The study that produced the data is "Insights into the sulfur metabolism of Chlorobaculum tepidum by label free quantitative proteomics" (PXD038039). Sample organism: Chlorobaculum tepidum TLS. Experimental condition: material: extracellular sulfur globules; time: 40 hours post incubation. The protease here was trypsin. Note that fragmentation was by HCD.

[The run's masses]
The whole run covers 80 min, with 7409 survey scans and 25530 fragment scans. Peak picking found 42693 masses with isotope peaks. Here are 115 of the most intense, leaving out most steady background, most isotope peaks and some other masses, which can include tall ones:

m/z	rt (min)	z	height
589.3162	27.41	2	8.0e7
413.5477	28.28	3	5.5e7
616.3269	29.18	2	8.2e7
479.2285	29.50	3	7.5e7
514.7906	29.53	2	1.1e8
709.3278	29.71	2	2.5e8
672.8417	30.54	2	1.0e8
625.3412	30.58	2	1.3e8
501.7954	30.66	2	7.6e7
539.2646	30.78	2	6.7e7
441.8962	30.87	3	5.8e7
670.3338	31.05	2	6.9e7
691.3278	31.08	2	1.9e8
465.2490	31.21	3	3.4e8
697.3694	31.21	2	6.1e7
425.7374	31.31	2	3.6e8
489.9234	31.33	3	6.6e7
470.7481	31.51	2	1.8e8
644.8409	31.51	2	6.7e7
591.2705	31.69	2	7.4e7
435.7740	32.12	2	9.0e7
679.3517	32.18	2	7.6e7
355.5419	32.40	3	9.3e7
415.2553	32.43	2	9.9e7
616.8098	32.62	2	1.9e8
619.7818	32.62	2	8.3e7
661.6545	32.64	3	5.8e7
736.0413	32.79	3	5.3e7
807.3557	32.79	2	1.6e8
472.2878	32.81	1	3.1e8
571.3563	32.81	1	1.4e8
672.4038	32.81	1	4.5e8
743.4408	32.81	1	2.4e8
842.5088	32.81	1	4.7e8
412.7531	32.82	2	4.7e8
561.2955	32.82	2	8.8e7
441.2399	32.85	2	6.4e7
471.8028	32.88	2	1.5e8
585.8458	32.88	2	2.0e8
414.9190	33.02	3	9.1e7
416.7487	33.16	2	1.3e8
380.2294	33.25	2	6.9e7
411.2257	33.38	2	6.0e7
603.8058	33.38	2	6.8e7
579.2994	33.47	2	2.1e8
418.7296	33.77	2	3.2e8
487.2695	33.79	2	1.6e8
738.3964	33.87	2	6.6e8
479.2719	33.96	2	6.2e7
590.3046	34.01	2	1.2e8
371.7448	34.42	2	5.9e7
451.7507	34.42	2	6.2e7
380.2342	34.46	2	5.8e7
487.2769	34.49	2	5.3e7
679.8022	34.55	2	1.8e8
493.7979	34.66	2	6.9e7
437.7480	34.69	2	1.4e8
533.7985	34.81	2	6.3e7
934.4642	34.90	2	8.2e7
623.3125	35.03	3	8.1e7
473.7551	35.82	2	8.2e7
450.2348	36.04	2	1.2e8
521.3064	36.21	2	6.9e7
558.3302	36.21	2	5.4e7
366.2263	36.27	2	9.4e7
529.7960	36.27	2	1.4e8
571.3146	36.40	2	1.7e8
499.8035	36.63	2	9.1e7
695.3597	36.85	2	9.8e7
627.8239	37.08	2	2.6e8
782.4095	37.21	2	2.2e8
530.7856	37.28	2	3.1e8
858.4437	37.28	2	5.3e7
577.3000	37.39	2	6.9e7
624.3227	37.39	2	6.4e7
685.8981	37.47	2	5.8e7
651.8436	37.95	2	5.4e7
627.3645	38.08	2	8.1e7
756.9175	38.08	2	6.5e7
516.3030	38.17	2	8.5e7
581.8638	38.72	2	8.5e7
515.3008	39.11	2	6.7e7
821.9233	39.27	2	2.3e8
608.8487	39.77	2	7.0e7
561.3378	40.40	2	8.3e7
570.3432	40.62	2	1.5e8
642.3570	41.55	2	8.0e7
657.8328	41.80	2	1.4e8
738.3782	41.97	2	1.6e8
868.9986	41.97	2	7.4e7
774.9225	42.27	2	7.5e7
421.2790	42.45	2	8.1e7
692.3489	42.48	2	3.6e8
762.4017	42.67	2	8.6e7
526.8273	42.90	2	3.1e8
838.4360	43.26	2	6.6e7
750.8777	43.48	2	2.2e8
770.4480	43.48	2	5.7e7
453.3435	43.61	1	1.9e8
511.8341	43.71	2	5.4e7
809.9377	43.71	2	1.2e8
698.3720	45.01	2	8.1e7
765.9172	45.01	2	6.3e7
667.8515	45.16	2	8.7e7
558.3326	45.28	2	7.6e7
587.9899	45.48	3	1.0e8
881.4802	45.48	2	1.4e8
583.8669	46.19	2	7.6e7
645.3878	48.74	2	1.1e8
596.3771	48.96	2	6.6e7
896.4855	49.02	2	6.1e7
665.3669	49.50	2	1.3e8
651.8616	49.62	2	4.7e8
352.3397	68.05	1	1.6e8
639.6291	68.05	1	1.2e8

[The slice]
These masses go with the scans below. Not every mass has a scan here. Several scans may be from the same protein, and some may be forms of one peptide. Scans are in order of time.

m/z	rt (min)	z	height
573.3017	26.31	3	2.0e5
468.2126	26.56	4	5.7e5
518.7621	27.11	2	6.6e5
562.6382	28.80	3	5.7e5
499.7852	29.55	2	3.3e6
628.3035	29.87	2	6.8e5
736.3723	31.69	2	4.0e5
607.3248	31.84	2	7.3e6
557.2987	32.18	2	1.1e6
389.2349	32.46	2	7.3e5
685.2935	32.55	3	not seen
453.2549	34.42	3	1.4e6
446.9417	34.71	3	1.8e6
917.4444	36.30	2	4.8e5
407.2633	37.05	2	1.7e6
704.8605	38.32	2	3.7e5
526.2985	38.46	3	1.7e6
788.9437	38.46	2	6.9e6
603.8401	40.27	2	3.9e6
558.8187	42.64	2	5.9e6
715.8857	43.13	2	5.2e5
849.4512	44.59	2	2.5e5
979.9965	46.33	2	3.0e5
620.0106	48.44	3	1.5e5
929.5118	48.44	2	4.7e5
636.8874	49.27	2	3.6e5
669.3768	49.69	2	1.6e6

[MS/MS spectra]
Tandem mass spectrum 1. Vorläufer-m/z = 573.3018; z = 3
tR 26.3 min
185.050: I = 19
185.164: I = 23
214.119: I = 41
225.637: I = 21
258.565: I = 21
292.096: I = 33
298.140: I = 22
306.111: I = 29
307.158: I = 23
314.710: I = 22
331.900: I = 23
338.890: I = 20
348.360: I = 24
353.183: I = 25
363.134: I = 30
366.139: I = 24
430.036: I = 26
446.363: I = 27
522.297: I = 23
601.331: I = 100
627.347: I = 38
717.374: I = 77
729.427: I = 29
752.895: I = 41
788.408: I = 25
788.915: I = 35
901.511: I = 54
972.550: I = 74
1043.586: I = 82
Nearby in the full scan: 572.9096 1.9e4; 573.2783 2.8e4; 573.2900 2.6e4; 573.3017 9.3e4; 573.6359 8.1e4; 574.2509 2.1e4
Plausible peptides:
1. AAAAM[Dioxidation]QVAAATKPAQSAK - 0.35
Source protein: Membrane protein insertase YidC (yidC, Q8KGG2), if the peptide is right
Peak assignments:
y6 601.331
y7 729.427
y9 901.511
y10 972.550
y11 1043.586
y11(2+) 522.297
y14(2+) 717.374
y15(2+) 752.895
y16(2+) 788.408
b3 214.119
y13-NH3(2+) 627.347
int. M[Dioxidation]Q 292.096
int. AAM[Dioxidation] 306.111
int. AM[Dioxidation]Q 363.134
y16(2+) M+1 788.915

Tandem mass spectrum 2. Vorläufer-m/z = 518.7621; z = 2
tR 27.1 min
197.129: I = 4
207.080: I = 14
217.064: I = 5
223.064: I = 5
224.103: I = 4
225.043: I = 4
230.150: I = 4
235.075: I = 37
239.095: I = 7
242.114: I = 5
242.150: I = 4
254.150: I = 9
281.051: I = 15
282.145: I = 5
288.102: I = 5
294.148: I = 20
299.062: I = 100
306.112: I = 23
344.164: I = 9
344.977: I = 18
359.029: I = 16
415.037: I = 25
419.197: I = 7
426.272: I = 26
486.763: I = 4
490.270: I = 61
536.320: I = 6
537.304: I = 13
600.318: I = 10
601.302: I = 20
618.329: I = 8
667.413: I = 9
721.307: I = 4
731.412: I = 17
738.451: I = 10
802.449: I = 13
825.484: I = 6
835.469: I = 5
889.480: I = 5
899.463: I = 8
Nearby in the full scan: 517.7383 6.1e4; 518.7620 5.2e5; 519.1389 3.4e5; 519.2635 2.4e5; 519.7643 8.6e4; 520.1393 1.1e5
Plausible peptides:
1. M[Oxidation]SALQPVM[Oxidation]K - 0.99
Source protein: Membrane protein insertase YidC (yidC, Q8KGG2)
Peak assignments:
y2 294.148
y4 490.270
y5 618.329
y6 731.412
y7 802.449
y8 889.480
b2 235.075
b3 306.112
b4 419.197
y2-CH4SO 230.150
y4-CH4SO 426.272
y5-NH3 601.302
y6-CH4SO 667.413
y7-CH4SO 738.451
y8-CH4SO 825.484
b2-H2O 217.064
b3-CH4SO 242.114
b3-H2O 288.102
a2 207.080
p-CH4SO(2+) 486.763
int. PV 197.129
int. LQ 242.150
int. PVM[Oxidation] 344.164

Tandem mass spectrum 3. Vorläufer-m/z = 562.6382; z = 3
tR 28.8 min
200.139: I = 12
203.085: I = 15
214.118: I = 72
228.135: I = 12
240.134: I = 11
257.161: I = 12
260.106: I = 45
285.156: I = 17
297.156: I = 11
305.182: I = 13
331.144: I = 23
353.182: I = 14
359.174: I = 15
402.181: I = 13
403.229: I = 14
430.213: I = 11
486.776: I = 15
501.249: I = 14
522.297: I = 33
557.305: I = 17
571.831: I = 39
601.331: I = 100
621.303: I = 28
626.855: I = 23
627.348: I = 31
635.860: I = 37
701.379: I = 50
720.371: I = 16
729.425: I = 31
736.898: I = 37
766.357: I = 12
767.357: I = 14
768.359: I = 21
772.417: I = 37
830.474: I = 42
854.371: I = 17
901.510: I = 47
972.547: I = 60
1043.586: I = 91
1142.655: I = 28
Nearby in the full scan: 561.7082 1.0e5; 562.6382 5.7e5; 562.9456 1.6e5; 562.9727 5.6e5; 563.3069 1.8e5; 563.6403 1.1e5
Plausible peptides:
1. AAAAMQVAAATKPAQSAK - 0.99
Source protein: Membrane protein insertase YidC (yidC, Q8KGG2)
Peak assignments:
y3 305.182
y6 601.331
y7 729.425
y8 830.474
y9 901.510
y10 972.547
y10(2+) 486.776
y11 1043.586
y11(2+) 522.297
y12 1142.655
y12(2+) 571.831
y13(2+) 635.860
y14(2+) 701.379
y15(2+) 736.898
y16(2+) 772.417
b3 214.118
b4 285.156
y2-H2O 200.139
y13-H2O(2+) 626.855
a4 257.161
int. AM 203.085
int. QV 228.135
int. MQ 260.106
int. PAQ 297.156
int. AMQ 331.144
int. MQV 359.174
int. AAMQ 402.181
int. AMQV 430.213

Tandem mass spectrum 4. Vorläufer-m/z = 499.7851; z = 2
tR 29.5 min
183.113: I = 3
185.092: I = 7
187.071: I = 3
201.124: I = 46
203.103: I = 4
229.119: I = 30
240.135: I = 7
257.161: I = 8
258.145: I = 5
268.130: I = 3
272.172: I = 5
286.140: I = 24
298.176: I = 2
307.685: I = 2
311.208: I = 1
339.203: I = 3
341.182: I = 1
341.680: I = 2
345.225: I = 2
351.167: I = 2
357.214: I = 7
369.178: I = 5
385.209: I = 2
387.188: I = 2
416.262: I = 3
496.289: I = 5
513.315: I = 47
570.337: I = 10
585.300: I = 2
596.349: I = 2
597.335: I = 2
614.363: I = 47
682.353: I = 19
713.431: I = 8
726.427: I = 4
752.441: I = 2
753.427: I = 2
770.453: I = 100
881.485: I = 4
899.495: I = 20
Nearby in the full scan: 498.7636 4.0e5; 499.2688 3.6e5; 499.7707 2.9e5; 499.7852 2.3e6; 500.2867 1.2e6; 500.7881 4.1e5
Plausible peptides:
1. VEGVTPAAVR - 0.99
Source protein: UPF0235 protein CT1832 (CT1832, Q8KBF5)
Peak assignments:
y3 345.225
y4 416.262
y5 513.315
y5(2+) 257.161
y6 614.363
y6(2+) 307.685
y7 713.431
y8 770.453
y9 899.495
b2 229.119
b3 286.140
b4 385.209
y5-NH3 496.289
y6-H2O 596.349
y6-NH3 597.335
y8-H2O 752.441
y8-NH3 753.427
y9-H2O 881.485
b3-H2O 268.130
a2 201.124
a3 258.145
a4 357.214
int. EG 187.071
int. PAA 240.135
int. VTP 298.176
int. PAAV 339.203
int. TPAA 341.182
int. EGVT 387.188

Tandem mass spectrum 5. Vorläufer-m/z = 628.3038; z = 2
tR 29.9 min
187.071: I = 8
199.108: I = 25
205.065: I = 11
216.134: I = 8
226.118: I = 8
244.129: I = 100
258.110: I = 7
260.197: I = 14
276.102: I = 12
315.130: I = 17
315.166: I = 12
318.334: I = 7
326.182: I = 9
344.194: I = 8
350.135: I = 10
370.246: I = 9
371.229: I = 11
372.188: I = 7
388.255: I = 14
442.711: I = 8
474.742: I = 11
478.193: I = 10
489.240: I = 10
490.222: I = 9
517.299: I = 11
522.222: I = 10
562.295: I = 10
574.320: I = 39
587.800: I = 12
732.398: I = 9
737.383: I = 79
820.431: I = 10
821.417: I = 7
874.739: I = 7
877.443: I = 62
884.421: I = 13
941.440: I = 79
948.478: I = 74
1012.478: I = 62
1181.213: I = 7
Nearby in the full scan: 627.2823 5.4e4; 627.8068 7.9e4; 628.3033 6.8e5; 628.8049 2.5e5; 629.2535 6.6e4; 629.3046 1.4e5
Plausible peptides:
1. SGVAGM[Oxidation]YGEQLK - 0.99
Source protein: UPF0235 protein CT1832 (CT1832, Q8KBF5)
Peak assignments:
y2 260.197
y3 388.255
y4 517.299
y5 574.320
y6 737.383
y7 884.421
y7(2+) 442.711
y8 941.440
y9 1012.478
b3 244.129
b4 315.166
b5 372.188
y3-H2O 370.246
y3-NH3 371.229
y8-CH4SO 877.443
y9-CH4SO 948.478
b3-H2O 226.118
a3 216.134
a5 344.194
int. GE 187.071
int. GM[Oxidation] 205.065
int. EQ 258.110
int. AGM[Oxidation] 276.102
int. GEQ 315.130
int. YGE 350.135
int. YGEQ 478.193

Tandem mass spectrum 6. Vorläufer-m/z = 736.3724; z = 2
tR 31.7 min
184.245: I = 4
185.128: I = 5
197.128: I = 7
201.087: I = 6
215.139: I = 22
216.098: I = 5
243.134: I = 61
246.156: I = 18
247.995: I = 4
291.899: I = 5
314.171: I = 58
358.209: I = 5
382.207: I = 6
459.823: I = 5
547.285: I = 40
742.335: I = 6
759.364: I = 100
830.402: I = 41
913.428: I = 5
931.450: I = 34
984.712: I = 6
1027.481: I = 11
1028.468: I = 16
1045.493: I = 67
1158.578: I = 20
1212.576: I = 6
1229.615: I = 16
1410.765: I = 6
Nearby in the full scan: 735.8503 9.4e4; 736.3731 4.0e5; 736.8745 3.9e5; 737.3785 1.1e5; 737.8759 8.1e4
Plausible peptides:
1. IEALNTAPDATEAR - 0.99
Source protein: Holliday junction branch migration complex subunit RuvB (ruvB, Q8KC00)
Peak assignments:
y2 246.156
y5 547.285
y7 759.364
y8 830.402
y9 931.450
y10 1045.493
y11 1158.578
y12 1229.615
b2 243.134
b3 314.171
y7-NH3 742.335
y10-H2O 1027.481
y10-NH3 1028.468
a2 215.139
int. AL 185.128
int. EA 201.087
int. NT 216.098

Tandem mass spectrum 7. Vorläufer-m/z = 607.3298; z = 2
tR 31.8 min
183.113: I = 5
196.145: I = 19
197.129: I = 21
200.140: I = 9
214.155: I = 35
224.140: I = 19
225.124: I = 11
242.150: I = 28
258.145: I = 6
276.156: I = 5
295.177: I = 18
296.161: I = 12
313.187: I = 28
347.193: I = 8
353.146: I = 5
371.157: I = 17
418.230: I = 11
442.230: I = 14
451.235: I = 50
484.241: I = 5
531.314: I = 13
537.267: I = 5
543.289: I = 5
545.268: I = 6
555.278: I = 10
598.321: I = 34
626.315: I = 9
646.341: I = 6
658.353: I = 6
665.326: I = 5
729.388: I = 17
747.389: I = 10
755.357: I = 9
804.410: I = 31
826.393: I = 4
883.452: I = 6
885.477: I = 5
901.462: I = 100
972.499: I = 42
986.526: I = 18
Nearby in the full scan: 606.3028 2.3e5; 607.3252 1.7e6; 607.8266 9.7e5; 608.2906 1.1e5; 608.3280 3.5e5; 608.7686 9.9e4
Plausible peptides:
1. QLAPGTDLAAEK - 0.90
Source protein: Peptidyl-prolyl cis-trans isomerase, PpiC-type (CT0203, Q8KFW7)
Peak assignments:
y2 276.156
y3 347.193
y4 418.230
y5 531.314
y6 646.341
y7 747.389
y8 804.410
y9 901.462
y9(2+) 451.235
y10 972.499
b2 242.150
b3 313.187
y2-H2O 258.145
y9-H2O 883.452
y9-H2O(2+) 442.230
b2-H2O 224.140
b2-NH3 225.124
b3-H2O 295.177
b3-NH3 296.161
b7-H2O 665.326
a2 214.155
p-H2O(2+) 598.321
int. PGTD 371.157
int. PGTDL 484.241
int. PGTDLA 555.278

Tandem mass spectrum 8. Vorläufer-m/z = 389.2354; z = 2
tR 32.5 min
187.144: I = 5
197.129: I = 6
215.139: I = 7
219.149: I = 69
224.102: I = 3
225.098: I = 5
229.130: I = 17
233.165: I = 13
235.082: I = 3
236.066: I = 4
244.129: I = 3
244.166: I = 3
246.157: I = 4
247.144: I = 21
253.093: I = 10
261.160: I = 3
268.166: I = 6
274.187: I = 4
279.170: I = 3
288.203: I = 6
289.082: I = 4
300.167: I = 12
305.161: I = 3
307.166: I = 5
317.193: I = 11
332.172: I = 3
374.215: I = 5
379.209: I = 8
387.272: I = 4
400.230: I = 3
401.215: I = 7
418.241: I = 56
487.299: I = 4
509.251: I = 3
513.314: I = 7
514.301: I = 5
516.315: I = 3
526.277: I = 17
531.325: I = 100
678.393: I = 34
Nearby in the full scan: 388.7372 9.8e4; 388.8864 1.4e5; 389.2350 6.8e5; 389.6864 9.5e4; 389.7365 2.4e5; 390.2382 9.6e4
Plausible peptides:
1. VFITAAR - 0.99
Source protein: Holliday junction branch migration complex subunit RuvB (ruvB, Q8KC00)
Peak assignments:
y2 246.157
y3 317.193
y4 418.241
y5 531.325
y6 678.393
b2 247.144
y3-NH3 300.167
y4-H2O 400.230
y4-NH3 401.215
y5-H2O 513.314
b5-H2O 514.301
a2 219.149
int. IT-CO 187.144
int. IT-H2O 197.129
int. IT 215.139
int. FI-CO 233.165
int. TAA 244.129
int. FI 261.160

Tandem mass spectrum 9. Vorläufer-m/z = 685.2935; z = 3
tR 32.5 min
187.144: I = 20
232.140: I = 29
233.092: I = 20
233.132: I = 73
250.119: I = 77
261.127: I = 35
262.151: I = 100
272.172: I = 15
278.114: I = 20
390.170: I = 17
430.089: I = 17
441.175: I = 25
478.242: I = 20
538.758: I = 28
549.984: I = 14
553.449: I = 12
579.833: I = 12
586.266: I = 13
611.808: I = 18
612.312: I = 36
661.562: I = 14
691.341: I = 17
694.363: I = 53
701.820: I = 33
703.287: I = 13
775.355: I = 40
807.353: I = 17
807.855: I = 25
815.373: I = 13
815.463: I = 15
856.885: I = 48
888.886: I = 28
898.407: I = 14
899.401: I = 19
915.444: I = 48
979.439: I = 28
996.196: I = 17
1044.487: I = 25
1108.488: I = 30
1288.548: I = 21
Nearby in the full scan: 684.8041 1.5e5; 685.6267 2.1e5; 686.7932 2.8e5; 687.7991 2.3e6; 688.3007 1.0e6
Plausible peptides:
1. NYYFAM[Oxidation]GDNRDNSLDSR - 0.90
Source protein: Signal peptidase I (lepB, Q8KCH1)
Peak assignments:
y2 262.151
y6 691.341
y9(2+) 538.758
y14(2+) 807.353
y15(2+) 888.886
b2 278.114
b3 441.175
y14-CH4SO(2+) 775.355
y15-CH4SO(2+) 856.885
a2 250.119
y14(2+) M+1 807.855

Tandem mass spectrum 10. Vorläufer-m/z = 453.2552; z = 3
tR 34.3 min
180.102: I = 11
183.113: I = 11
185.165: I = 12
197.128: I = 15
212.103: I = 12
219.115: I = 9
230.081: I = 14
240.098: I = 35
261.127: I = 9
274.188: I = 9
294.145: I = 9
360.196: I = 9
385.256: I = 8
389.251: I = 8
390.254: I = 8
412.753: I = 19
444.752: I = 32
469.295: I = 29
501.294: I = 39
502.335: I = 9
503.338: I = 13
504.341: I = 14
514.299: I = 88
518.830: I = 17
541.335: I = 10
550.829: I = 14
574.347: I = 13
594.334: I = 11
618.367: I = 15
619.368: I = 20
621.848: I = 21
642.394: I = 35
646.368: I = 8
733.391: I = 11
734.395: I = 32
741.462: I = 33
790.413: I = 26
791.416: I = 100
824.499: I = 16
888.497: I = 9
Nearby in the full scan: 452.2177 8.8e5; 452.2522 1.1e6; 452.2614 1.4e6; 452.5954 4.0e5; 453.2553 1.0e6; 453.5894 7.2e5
Plausible peptides:
1. EQVLM[Oxidation]VKPLRE - 0.99
Source protein: Fibronectin-binding protein, putative (CT0745, Q8KEE4)
Peak assignments:
y4 514.299
y5 642.394
y6 741.462
y7 888.497
y7(2+) 444.752
y8(2+) 501.294
y9(2+) 550.829
y7-CH4SO 824.499
y7-CH4SO(2+) 412.753
y8-CH4SO(2+) 469.295
y9-CH4SO(2+) 518.830
b2-H2O 240.098
int. VLM[Oxidation] 360.196

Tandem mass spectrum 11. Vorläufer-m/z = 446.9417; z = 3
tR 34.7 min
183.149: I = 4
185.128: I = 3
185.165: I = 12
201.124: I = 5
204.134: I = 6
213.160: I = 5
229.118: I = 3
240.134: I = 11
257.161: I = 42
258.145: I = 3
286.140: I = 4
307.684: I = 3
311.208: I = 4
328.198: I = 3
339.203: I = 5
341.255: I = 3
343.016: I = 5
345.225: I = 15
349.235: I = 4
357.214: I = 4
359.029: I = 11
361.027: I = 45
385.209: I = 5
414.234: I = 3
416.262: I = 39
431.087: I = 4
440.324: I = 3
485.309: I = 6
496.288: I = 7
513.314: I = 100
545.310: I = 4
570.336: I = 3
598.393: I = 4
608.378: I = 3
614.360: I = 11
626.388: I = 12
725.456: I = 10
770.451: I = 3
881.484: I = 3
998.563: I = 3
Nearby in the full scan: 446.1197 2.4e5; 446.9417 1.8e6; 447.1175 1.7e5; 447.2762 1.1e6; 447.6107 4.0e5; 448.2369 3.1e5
Compared with scan 4, the neutral mass is about 340.25 Da heavier. Recurring here: that scan's y3, y4, y5, y5(2+), y6, y6(2+) and y8. Moved by the same mass: that scan's b3 to 626.388 (b6 here), b4 to 725.456 (b7 here).
Plausible peptides:
1. VLKVEGVTPAAVR - 0.99
Source protein: UPF0235 protein CT1832 (CT1832, Q8KBF5)
Peak assignments:
y3 345.225
y4 416.262
y5 513.314
y5(2+) 257.161
y6 614.360
y6(2+) 307.684
y8 770.451
y10 998.563
b2 213.160
b3 341.255
b4 440.324
b6 626.388
b7 725.456
y3-NH3 328.198
y5-NH3 496.288
y9-H2O 881.484
b6-H2O 608.378
a2 185.165
a6 598.393
int. VT 201.124
int. VE 229.118
int. PAA 240.134
int. GVT 258.145
int. VEG 286.140
int. PAAV 339.203
int. KVE 357.214
int. VEGV 385.209
int. KVEG 414.234

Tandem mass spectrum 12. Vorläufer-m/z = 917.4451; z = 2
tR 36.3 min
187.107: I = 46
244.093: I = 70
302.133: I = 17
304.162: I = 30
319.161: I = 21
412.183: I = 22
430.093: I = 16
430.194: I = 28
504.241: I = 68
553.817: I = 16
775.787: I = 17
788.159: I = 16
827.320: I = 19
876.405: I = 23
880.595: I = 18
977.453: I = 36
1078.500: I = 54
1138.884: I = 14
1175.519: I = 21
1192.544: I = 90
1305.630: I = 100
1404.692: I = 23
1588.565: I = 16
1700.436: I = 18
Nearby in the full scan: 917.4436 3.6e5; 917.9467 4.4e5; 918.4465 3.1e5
Plausible peptides:
1. SVDQVLNTTSVADAEER - 0.99
Source protein: UvrABC system protein B (uvrB, Q8KC79)
Peak assignments:
y2 304.162
y4 504.241
y8 876.405
y9 977.453
y10 1078.500
y11 1192.544
y12 1305.630
y13 1404.692
b2 187.107
b3 302.133
b4 430.194
y11-NH3 1175.519
b4-H2O 412.183
int. DQ 244.093

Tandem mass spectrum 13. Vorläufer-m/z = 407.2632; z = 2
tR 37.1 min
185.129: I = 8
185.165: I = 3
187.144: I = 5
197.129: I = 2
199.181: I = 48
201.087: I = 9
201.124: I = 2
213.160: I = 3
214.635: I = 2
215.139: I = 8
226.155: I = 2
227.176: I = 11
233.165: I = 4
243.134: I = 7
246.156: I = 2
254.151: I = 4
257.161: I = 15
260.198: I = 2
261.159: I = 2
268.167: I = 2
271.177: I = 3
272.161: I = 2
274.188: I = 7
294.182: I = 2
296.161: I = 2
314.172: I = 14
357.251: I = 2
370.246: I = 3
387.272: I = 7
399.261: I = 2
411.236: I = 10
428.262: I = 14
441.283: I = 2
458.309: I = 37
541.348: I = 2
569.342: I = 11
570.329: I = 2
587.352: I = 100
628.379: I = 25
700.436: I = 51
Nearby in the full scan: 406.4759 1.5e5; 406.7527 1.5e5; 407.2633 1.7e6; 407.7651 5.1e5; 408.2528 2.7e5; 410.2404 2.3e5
Plausible peptides:
1. ILEAIVR - 0.99
Source protein: Holliday junction branch migration complex subunit RuvB (ruvB, Q8KC00)
Peak assignments:
y2 274.188
y3 387.272
y4 458.309
y5 587.352
y5(2+) 294.182
y6 700.436
b2 227.176
y2-NH3 257.161
y3-NH3 370.246
y4-NH3 441.283
y5-H2O 569.342
y5-NH3 570.329
a2 199.181
int. AI 185.129
int. IV-CO 185.165
int. EA 201.087
int. IV 213.160
int. LE-CO 215.139
int. LE 243.134
int. LEA-H2O 296.161
int. LEA 314.172

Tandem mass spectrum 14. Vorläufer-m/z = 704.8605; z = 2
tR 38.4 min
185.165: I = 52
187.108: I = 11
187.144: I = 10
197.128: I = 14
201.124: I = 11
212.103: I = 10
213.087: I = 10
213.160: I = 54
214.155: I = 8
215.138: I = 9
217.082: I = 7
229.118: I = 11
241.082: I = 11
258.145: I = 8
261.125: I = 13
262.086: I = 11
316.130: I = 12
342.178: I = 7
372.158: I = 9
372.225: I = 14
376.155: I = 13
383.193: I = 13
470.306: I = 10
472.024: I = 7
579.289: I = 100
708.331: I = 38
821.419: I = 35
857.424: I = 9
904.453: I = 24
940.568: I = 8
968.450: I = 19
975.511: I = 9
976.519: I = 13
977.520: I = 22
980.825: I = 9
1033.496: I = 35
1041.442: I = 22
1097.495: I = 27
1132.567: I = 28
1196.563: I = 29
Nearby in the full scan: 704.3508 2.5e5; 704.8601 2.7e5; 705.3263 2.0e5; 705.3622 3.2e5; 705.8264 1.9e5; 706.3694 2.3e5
Plausible peptides:
1. VLVEM[Oxidation]LEPYSGR - 0.99
Source protein: site-specific DNA-methyltransferase (adenine-specific) (hsdM-1, Q8KEL3)
Peak assignments:
y5 579.289
y6 708.331
y7 821.419
y8 968.450
y9 1097.495
y10 1196.563
b2 213.160
y8-CH4SO 904.453
y9-CH4SO 1033.496
y10-CH4SO 1132.567
a2 185.165
int. VE-CO 201.124
int. VE 229.118
int. M[Oxidation]L 261.125
int. VEM[Oxidation] 376.155

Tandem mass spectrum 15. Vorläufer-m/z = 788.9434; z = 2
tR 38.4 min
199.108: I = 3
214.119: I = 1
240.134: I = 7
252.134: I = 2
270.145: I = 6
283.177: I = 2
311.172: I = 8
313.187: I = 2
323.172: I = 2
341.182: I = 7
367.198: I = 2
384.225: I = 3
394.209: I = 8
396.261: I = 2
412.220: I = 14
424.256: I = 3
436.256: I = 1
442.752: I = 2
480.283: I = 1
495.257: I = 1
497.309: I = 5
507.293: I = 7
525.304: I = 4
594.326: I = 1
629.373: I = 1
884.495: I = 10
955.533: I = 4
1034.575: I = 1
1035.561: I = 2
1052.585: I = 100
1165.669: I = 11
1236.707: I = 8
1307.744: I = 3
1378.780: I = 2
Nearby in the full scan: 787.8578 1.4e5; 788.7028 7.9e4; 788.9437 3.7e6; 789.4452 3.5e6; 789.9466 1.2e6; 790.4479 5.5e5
Plausible peptides:
1. TPAAALPAPSAAVAAAAR - 0.90
Source protein: Membrane protein insertase YidC (yidC, Q8KGG2)
Peak assignments:
y7 629.373
y10 884.495
y10(2+) 442.752
y11 955.533
y12 1052.585
y13 1165.669
y14 1236.707
y15 1307.744
y16 1378.780
b2 199.108
b3 270.145
b4 341.182
b5 412.220
b6 525.304
y12-H2O 1034.575
y12-NH3 1035.561
b3-H2O 252.134
b4-H2O 323.172
b5-H2O 394.209
b6-H2O 507.293
a4 313.187
a5 384.225
a6 497.309
int. AAA 214.119
int. PAA 240.134
int. PAAA 311.172
int. PAAAL 424.256
int. PAPSAA 495.257

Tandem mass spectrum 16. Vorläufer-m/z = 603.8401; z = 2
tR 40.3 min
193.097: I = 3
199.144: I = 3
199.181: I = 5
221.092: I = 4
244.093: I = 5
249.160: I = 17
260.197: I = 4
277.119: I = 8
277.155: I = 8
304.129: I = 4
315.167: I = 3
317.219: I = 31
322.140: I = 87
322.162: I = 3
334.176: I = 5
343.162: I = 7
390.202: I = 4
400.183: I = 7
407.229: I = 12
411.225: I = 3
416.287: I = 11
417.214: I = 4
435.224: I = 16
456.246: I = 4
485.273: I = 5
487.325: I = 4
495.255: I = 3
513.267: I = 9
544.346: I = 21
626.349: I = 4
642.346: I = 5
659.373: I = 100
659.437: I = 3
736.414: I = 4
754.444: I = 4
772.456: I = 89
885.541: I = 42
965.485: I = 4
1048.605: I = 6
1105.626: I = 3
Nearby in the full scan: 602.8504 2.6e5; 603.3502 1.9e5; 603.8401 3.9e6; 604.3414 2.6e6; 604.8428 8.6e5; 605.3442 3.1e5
Plausible peptides:
1. TLAAQLYGELK - 0.90
Source protein: UvrABC system protein B (uvrB, Q8KC79)
Peak assignments:
y2 260.197
y10 1105.626
b5 485.273
Further peaks fit a co-eluting peptide: TGYLINGAVGLK/2 at m/z 603.35, with y3 317.219, b3 322.140, y4 416.287, b4 435.224, y5 487.325, y6 544.346

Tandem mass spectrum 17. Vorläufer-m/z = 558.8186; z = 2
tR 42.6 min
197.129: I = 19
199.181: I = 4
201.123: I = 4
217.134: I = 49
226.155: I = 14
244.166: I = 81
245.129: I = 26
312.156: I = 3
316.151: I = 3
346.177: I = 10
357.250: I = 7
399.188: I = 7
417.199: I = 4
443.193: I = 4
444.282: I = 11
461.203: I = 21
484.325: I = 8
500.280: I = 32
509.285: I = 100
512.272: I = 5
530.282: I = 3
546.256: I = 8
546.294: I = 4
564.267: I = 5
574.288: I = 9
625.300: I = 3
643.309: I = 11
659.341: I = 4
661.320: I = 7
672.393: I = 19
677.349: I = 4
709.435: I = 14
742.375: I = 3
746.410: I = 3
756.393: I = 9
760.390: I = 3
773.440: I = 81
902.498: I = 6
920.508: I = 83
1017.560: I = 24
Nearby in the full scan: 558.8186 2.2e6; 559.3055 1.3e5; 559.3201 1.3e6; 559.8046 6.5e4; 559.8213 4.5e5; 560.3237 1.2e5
Plausible peptides:
1. VPFTDISLPK - 0.99
Source protein: Signal peptidase I (lepB, Q8KCH1)
Peak assignments:
y2 244.166
y3 357.250
y4 444.282
y6 672.393
y7 773.440
y8 920.508
y9 1017.560
y9(2+) 509.285
b2 197.129
b7 760.390
y2-H2O 226.155
y8-H2O 902.498
y9-H2O(2+) 500.280
b7-H2O 742.375
int. IS 201.123
int. PF-CO 217.134
int. PF 245.129
int. DIS 316.151
int. PFT 346.177
int. TDIS 417.199
int. PFTD 461.203
int. PFTDI 574.288
int. PFTDIS 661.320

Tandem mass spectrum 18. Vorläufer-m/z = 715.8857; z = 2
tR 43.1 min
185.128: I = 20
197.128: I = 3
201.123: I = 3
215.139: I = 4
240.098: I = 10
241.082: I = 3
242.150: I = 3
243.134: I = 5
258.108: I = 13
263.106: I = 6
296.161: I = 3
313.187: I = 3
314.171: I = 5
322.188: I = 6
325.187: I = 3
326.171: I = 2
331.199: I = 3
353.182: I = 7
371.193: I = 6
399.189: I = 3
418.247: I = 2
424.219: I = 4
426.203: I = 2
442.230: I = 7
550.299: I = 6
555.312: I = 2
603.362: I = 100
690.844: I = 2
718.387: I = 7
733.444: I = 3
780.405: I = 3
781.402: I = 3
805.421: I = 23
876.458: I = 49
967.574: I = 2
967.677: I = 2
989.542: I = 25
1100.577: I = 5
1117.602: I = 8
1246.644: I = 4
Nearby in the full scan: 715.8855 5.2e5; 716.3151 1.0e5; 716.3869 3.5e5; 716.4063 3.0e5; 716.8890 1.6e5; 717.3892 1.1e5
Plausible peptides:
1. ALEQLASDPALFR - 0.99
Source protein: Fibronectin-binding protein, putative (CT0745, Q8KEE4)
Peak assignments:
y2 322.188
y5 603.362
y6 718.387
y7 805.421
y8 876.458
y9 989.542
y10 1117.602
y11 1246.644
b2 185.128
b3 314.171
b4 442.230
b5 555.312
y3-NH3 418.247
y10-NH3 1100.577
y10-H2O(2+) 550.299
b3-H2O 296.161
b4-H2O 424.219
int. LE-CO 215.139
int. EQ-H2O 240.098
int. QL 242.150
int. LE 243.134
int. EQ 258.108
int. QLA 313.187
int. LEQ-H2O 353.182
int. LEQ 371.193

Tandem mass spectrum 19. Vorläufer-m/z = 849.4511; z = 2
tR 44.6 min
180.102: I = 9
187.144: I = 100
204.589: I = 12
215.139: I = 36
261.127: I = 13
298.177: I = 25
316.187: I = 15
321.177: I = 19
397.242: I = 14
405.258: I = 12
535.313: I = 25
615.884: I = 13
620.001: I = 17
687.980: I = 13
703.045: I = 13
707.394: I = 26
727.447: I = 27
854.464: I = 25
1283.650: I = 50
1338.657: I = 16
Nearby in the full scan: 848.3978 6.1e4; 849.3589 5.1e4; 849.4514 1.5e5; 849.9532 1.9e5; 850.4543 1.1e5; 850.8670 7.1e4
Plausible peptides:
1. TITVSNDLFTATLSSK - 0.90
Source protein: Membrane protein insertase YidC (yidC, Q8KGG2)
Peak assignments:
y3 321.177
y5 535.313
y7 707.394
y8 854.464
y12 1283.650
b2 215.139
b3 316.187
b3-H2O 298.177
b4-H2O 397.242
a2 187.144

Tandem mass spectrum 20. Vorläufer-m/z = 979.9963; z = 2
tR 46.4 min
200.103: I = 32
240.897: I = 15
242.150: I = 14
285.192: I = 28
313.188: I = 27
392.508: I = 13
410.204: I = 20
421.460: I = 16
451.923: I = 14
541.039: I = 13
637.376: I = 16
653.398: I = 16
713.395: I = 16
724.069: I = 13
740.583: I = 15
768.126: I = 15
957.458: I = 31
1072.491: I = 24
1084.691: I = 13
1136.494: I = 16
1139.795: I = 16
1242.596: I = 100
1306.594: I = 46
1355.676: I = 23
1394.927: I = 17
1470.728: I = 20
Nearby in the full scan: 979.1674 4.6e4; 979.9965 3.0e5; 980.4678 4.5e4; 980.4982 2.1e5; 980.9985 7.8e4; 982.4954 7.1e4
Plausible peptides:
1. AAGILNIGIDEDAAM[Oxidation]EIAR - 0.60
Source protein: Holliday junction branch migration complex subunit RuvB (ruvB, Q8KC00), if the peptide is right
Peak assignments:
y10 1136.494
y12 1306.594
b3 200.103
b4 313.188
b7 653.398
y7-CH4SO 713.395
y9-CH4SO 957.458
y10-CH4SO 1072.491
y12-CH4SO 1242.596
y13-CH4SO 1355.676
a4 285.192
int. AGI 242.150

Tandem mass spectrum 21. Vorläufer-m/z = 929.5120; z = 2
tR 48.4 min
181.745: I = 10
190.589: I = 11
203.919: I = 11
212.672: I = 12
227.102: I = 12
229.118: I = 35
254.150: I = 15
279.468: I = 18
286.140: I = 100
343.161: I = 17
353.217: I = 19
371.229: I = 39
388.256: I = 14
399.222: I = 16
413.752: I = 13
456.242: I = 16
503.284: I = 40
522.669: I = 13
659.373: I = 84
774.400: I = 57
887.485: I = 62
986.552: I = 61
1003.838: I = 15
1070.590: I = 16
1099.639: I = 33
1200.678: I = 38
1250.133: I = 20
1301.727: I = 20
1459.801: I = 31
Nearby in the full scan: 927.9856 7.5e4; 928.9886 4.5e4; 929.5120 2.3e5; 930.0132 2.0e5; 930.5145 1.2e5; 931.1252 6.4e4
Plausible peptides:
1. IDGIGTTTLVIDGVDQLK - 0.99
Source protein: UDP-N-acetylglucosamine 1-carboxyvinyltransferase (murA, Q8KEX7)
Peak assignments:
y3 388.256
y4 503.284
y6 659.373
y7 774.400
y8 887.485
y9 986.552
y10 1099.639
y11 1200.678
y12 1301.727
y14 1459.801
b2 229.118
b3 286.140
b4 399.222
b5 456.242
y3-NH3 371.229
int. VDQ 343.161

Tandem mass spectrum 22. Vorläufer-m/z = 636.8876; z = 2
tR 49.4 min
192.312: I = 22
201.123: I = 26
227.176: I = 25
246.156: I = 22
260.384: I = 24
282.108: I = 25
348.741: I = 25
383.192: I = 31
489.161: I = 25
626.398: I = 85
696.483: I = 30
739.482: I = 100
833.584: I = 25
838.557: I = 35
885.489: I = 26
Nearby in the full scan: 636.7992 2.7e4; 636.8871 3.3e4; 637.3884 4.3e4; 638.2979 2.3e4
Plausible peptides:
1. ASIYVLGPLLAR - 0.90
Source protein: UDP-N-acetylglucosamine 1-carboxyvinyltransferase (murA, Q8KEX7)
Peak assignments:
y2 246.156
y6 626.398
y7 739.482
y8 838.557
int. SI 201.123
int. LL 227.176

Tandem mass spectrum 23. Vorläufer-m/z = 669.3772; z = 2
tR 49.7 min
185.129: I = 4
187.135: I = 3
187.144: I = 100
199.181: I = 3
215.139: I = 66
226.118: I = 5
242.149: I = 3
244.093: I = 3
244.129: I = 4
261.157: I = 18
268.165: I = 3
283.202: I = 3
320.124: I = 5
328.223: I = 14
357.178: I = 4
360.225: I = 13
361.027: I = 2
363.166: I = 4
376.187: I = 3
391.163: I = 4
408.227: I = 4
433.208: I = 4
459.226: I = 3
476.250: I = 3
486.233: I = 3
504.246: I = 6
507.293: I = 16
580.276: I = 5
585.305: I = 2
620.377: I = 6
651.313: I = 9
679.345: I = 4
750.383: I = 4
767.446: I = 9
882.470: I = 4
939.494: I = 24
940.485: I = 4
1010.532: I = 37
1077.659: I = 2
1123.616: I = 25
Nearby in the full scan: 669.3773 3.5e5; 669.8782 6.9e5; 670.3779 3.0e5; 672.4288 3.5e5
Plausible peptides:
1. TLLAGDFLFVNK - 0.99
Source protein: Signal peptidase I (lepB, Q8KCH1)
Peak assignments:
y2 261.157
y3 360.225
y4 507.293
y5 620.377
y6 767.446
y7 882.470
y8 939.494
y9 1010.532
y10 1123.616
b2 215.139
b3 328.223
y2-NH3 244.129
a2 187.144
int. LA 185.129
int. LAG 242.149
int. AGD 244.093
int. GDF 320.124
int. LAGD 357.178
int. DFL 376.187
int. AGDF 391.163
int. FLF 408.227
int. GDFL 433.208

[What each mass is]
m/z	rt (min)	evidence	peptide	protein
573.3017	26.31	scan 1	AAAAM[Dioxidation]QVAAATKPAQSAK (only a guess)	yidC, if the peptide is right
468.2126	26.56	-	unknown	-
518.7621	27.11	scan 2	M[Oxidation]SALQPVM[Oxidation]K	yidC
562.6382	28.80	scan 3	AAAAMQVAAATKPAQSAK	yidC
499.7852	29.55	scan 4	VEGVTPAAVR	CT1832
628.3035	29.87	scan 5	SGVAGM[Oxidation]YGEQLK	CT1832
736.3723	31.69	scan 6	IEALNTAPDATEAR	ruvB
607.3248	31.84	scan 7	QLAPGTDLAAEK	Peptidyl-prolyl cis-trans isomerase, PpiC-type (Q8KFW7)
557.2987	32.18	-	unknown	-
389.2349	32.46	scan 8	VFITAAR	ruvB
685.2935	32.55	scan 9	NYYFAM[Oxidation]GDNRDNSLDSR	lepB
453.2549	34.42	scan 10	EQVLM[Oxidation]VKPLRE	Fibronectin-binding protein, putative (Q8KEE4)
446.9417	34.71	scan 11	VLKVEGVTPAAVR	CT1832
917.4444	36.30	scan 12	SVDQVLNTTSVADAEER	uvrB
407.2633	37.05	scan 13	ILEAIVR	ruvB
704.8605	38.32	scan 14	VLVEM[Oxidation]LEPYSGR	hsdM-1
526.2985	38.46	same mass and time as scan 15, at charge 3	TPAAALPAPSAAVAAAAR	yidC
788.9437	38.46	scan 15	TPAAALPAPSAAVAAAAR	yidC
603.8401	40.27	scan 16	TLAAQLYGELK	uvrB
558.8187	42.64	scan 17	VPFTDISLPK	lepB
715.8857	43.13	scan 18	ALEQLASDPALFR	Fibronectin-binding protein, putative (Q8KEE4)
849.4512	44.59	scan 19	TITVSNDLFTATLSSK	yidC
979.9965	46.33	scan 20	AAGILNIGIDEDAAM[Oxidation]EIAR (uncertain)	ruvB, if the peptide is right
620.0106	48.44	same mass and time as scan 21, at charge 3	IDGIGTTTLVIDGVDQLK	murA
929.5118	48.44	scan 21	IDGIGTTTLVIDGVDQLK	murA
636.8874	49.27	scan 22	ASIYVLGPLLAR	murA
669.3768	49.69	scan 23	TLLAGDFLFVNK	lepB

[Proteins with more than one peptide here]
- Scans 2, 3, 15 and 19: 4 peptides of Membrane protein insertase YidC (yidC, Q8KGG2). These scans cover residues 44-61, 78-93, 396-404 and 567-584 of its 590 residues. Scan 1 may belong here too.
- Scans 4, 5 and 11: 3 peptides of UPF0235 protein CT1832 (CT1832, Q8KBF5). These scans cover residues 24-35 and 78-90 of its 105 residues.
- Scans 6, 8 and 13: 3 peptides of Holliday junction branch migration complex subunit RuvB (ruvB, Q8KC00). These scans cover residues 3-16, 41-47 and 266-272 of its 344 residues. Scan 20 may belong here too.
- Scans 9, 17 and 23: 3 peptides of Signal peptidase I (lepB, Q8KCH1). These scans cover residues 52-63, 70-79 and 216-232 of its 280 residues.
- Scans 10 and 18: 2 peptides of Fibronectin-binding protein, putative (CT0745, Q8KEE4). These scans cover residues 153-165 and 532-542 of its 542 residues.
- Scans 12 and 16: 2 peptides of UvrABC system protein B (uvrB, Q8KC79). These scans cover residues 74-84 and 598-614 of its 684 residues.
- Scans 21 and 22: 2 peptides of UDP-N-acetylglucosamine 1-carboxyvinyltransferase (murA, Q8KEX7). These scans cover residues 94-105 and 208-225 of its 424 residues.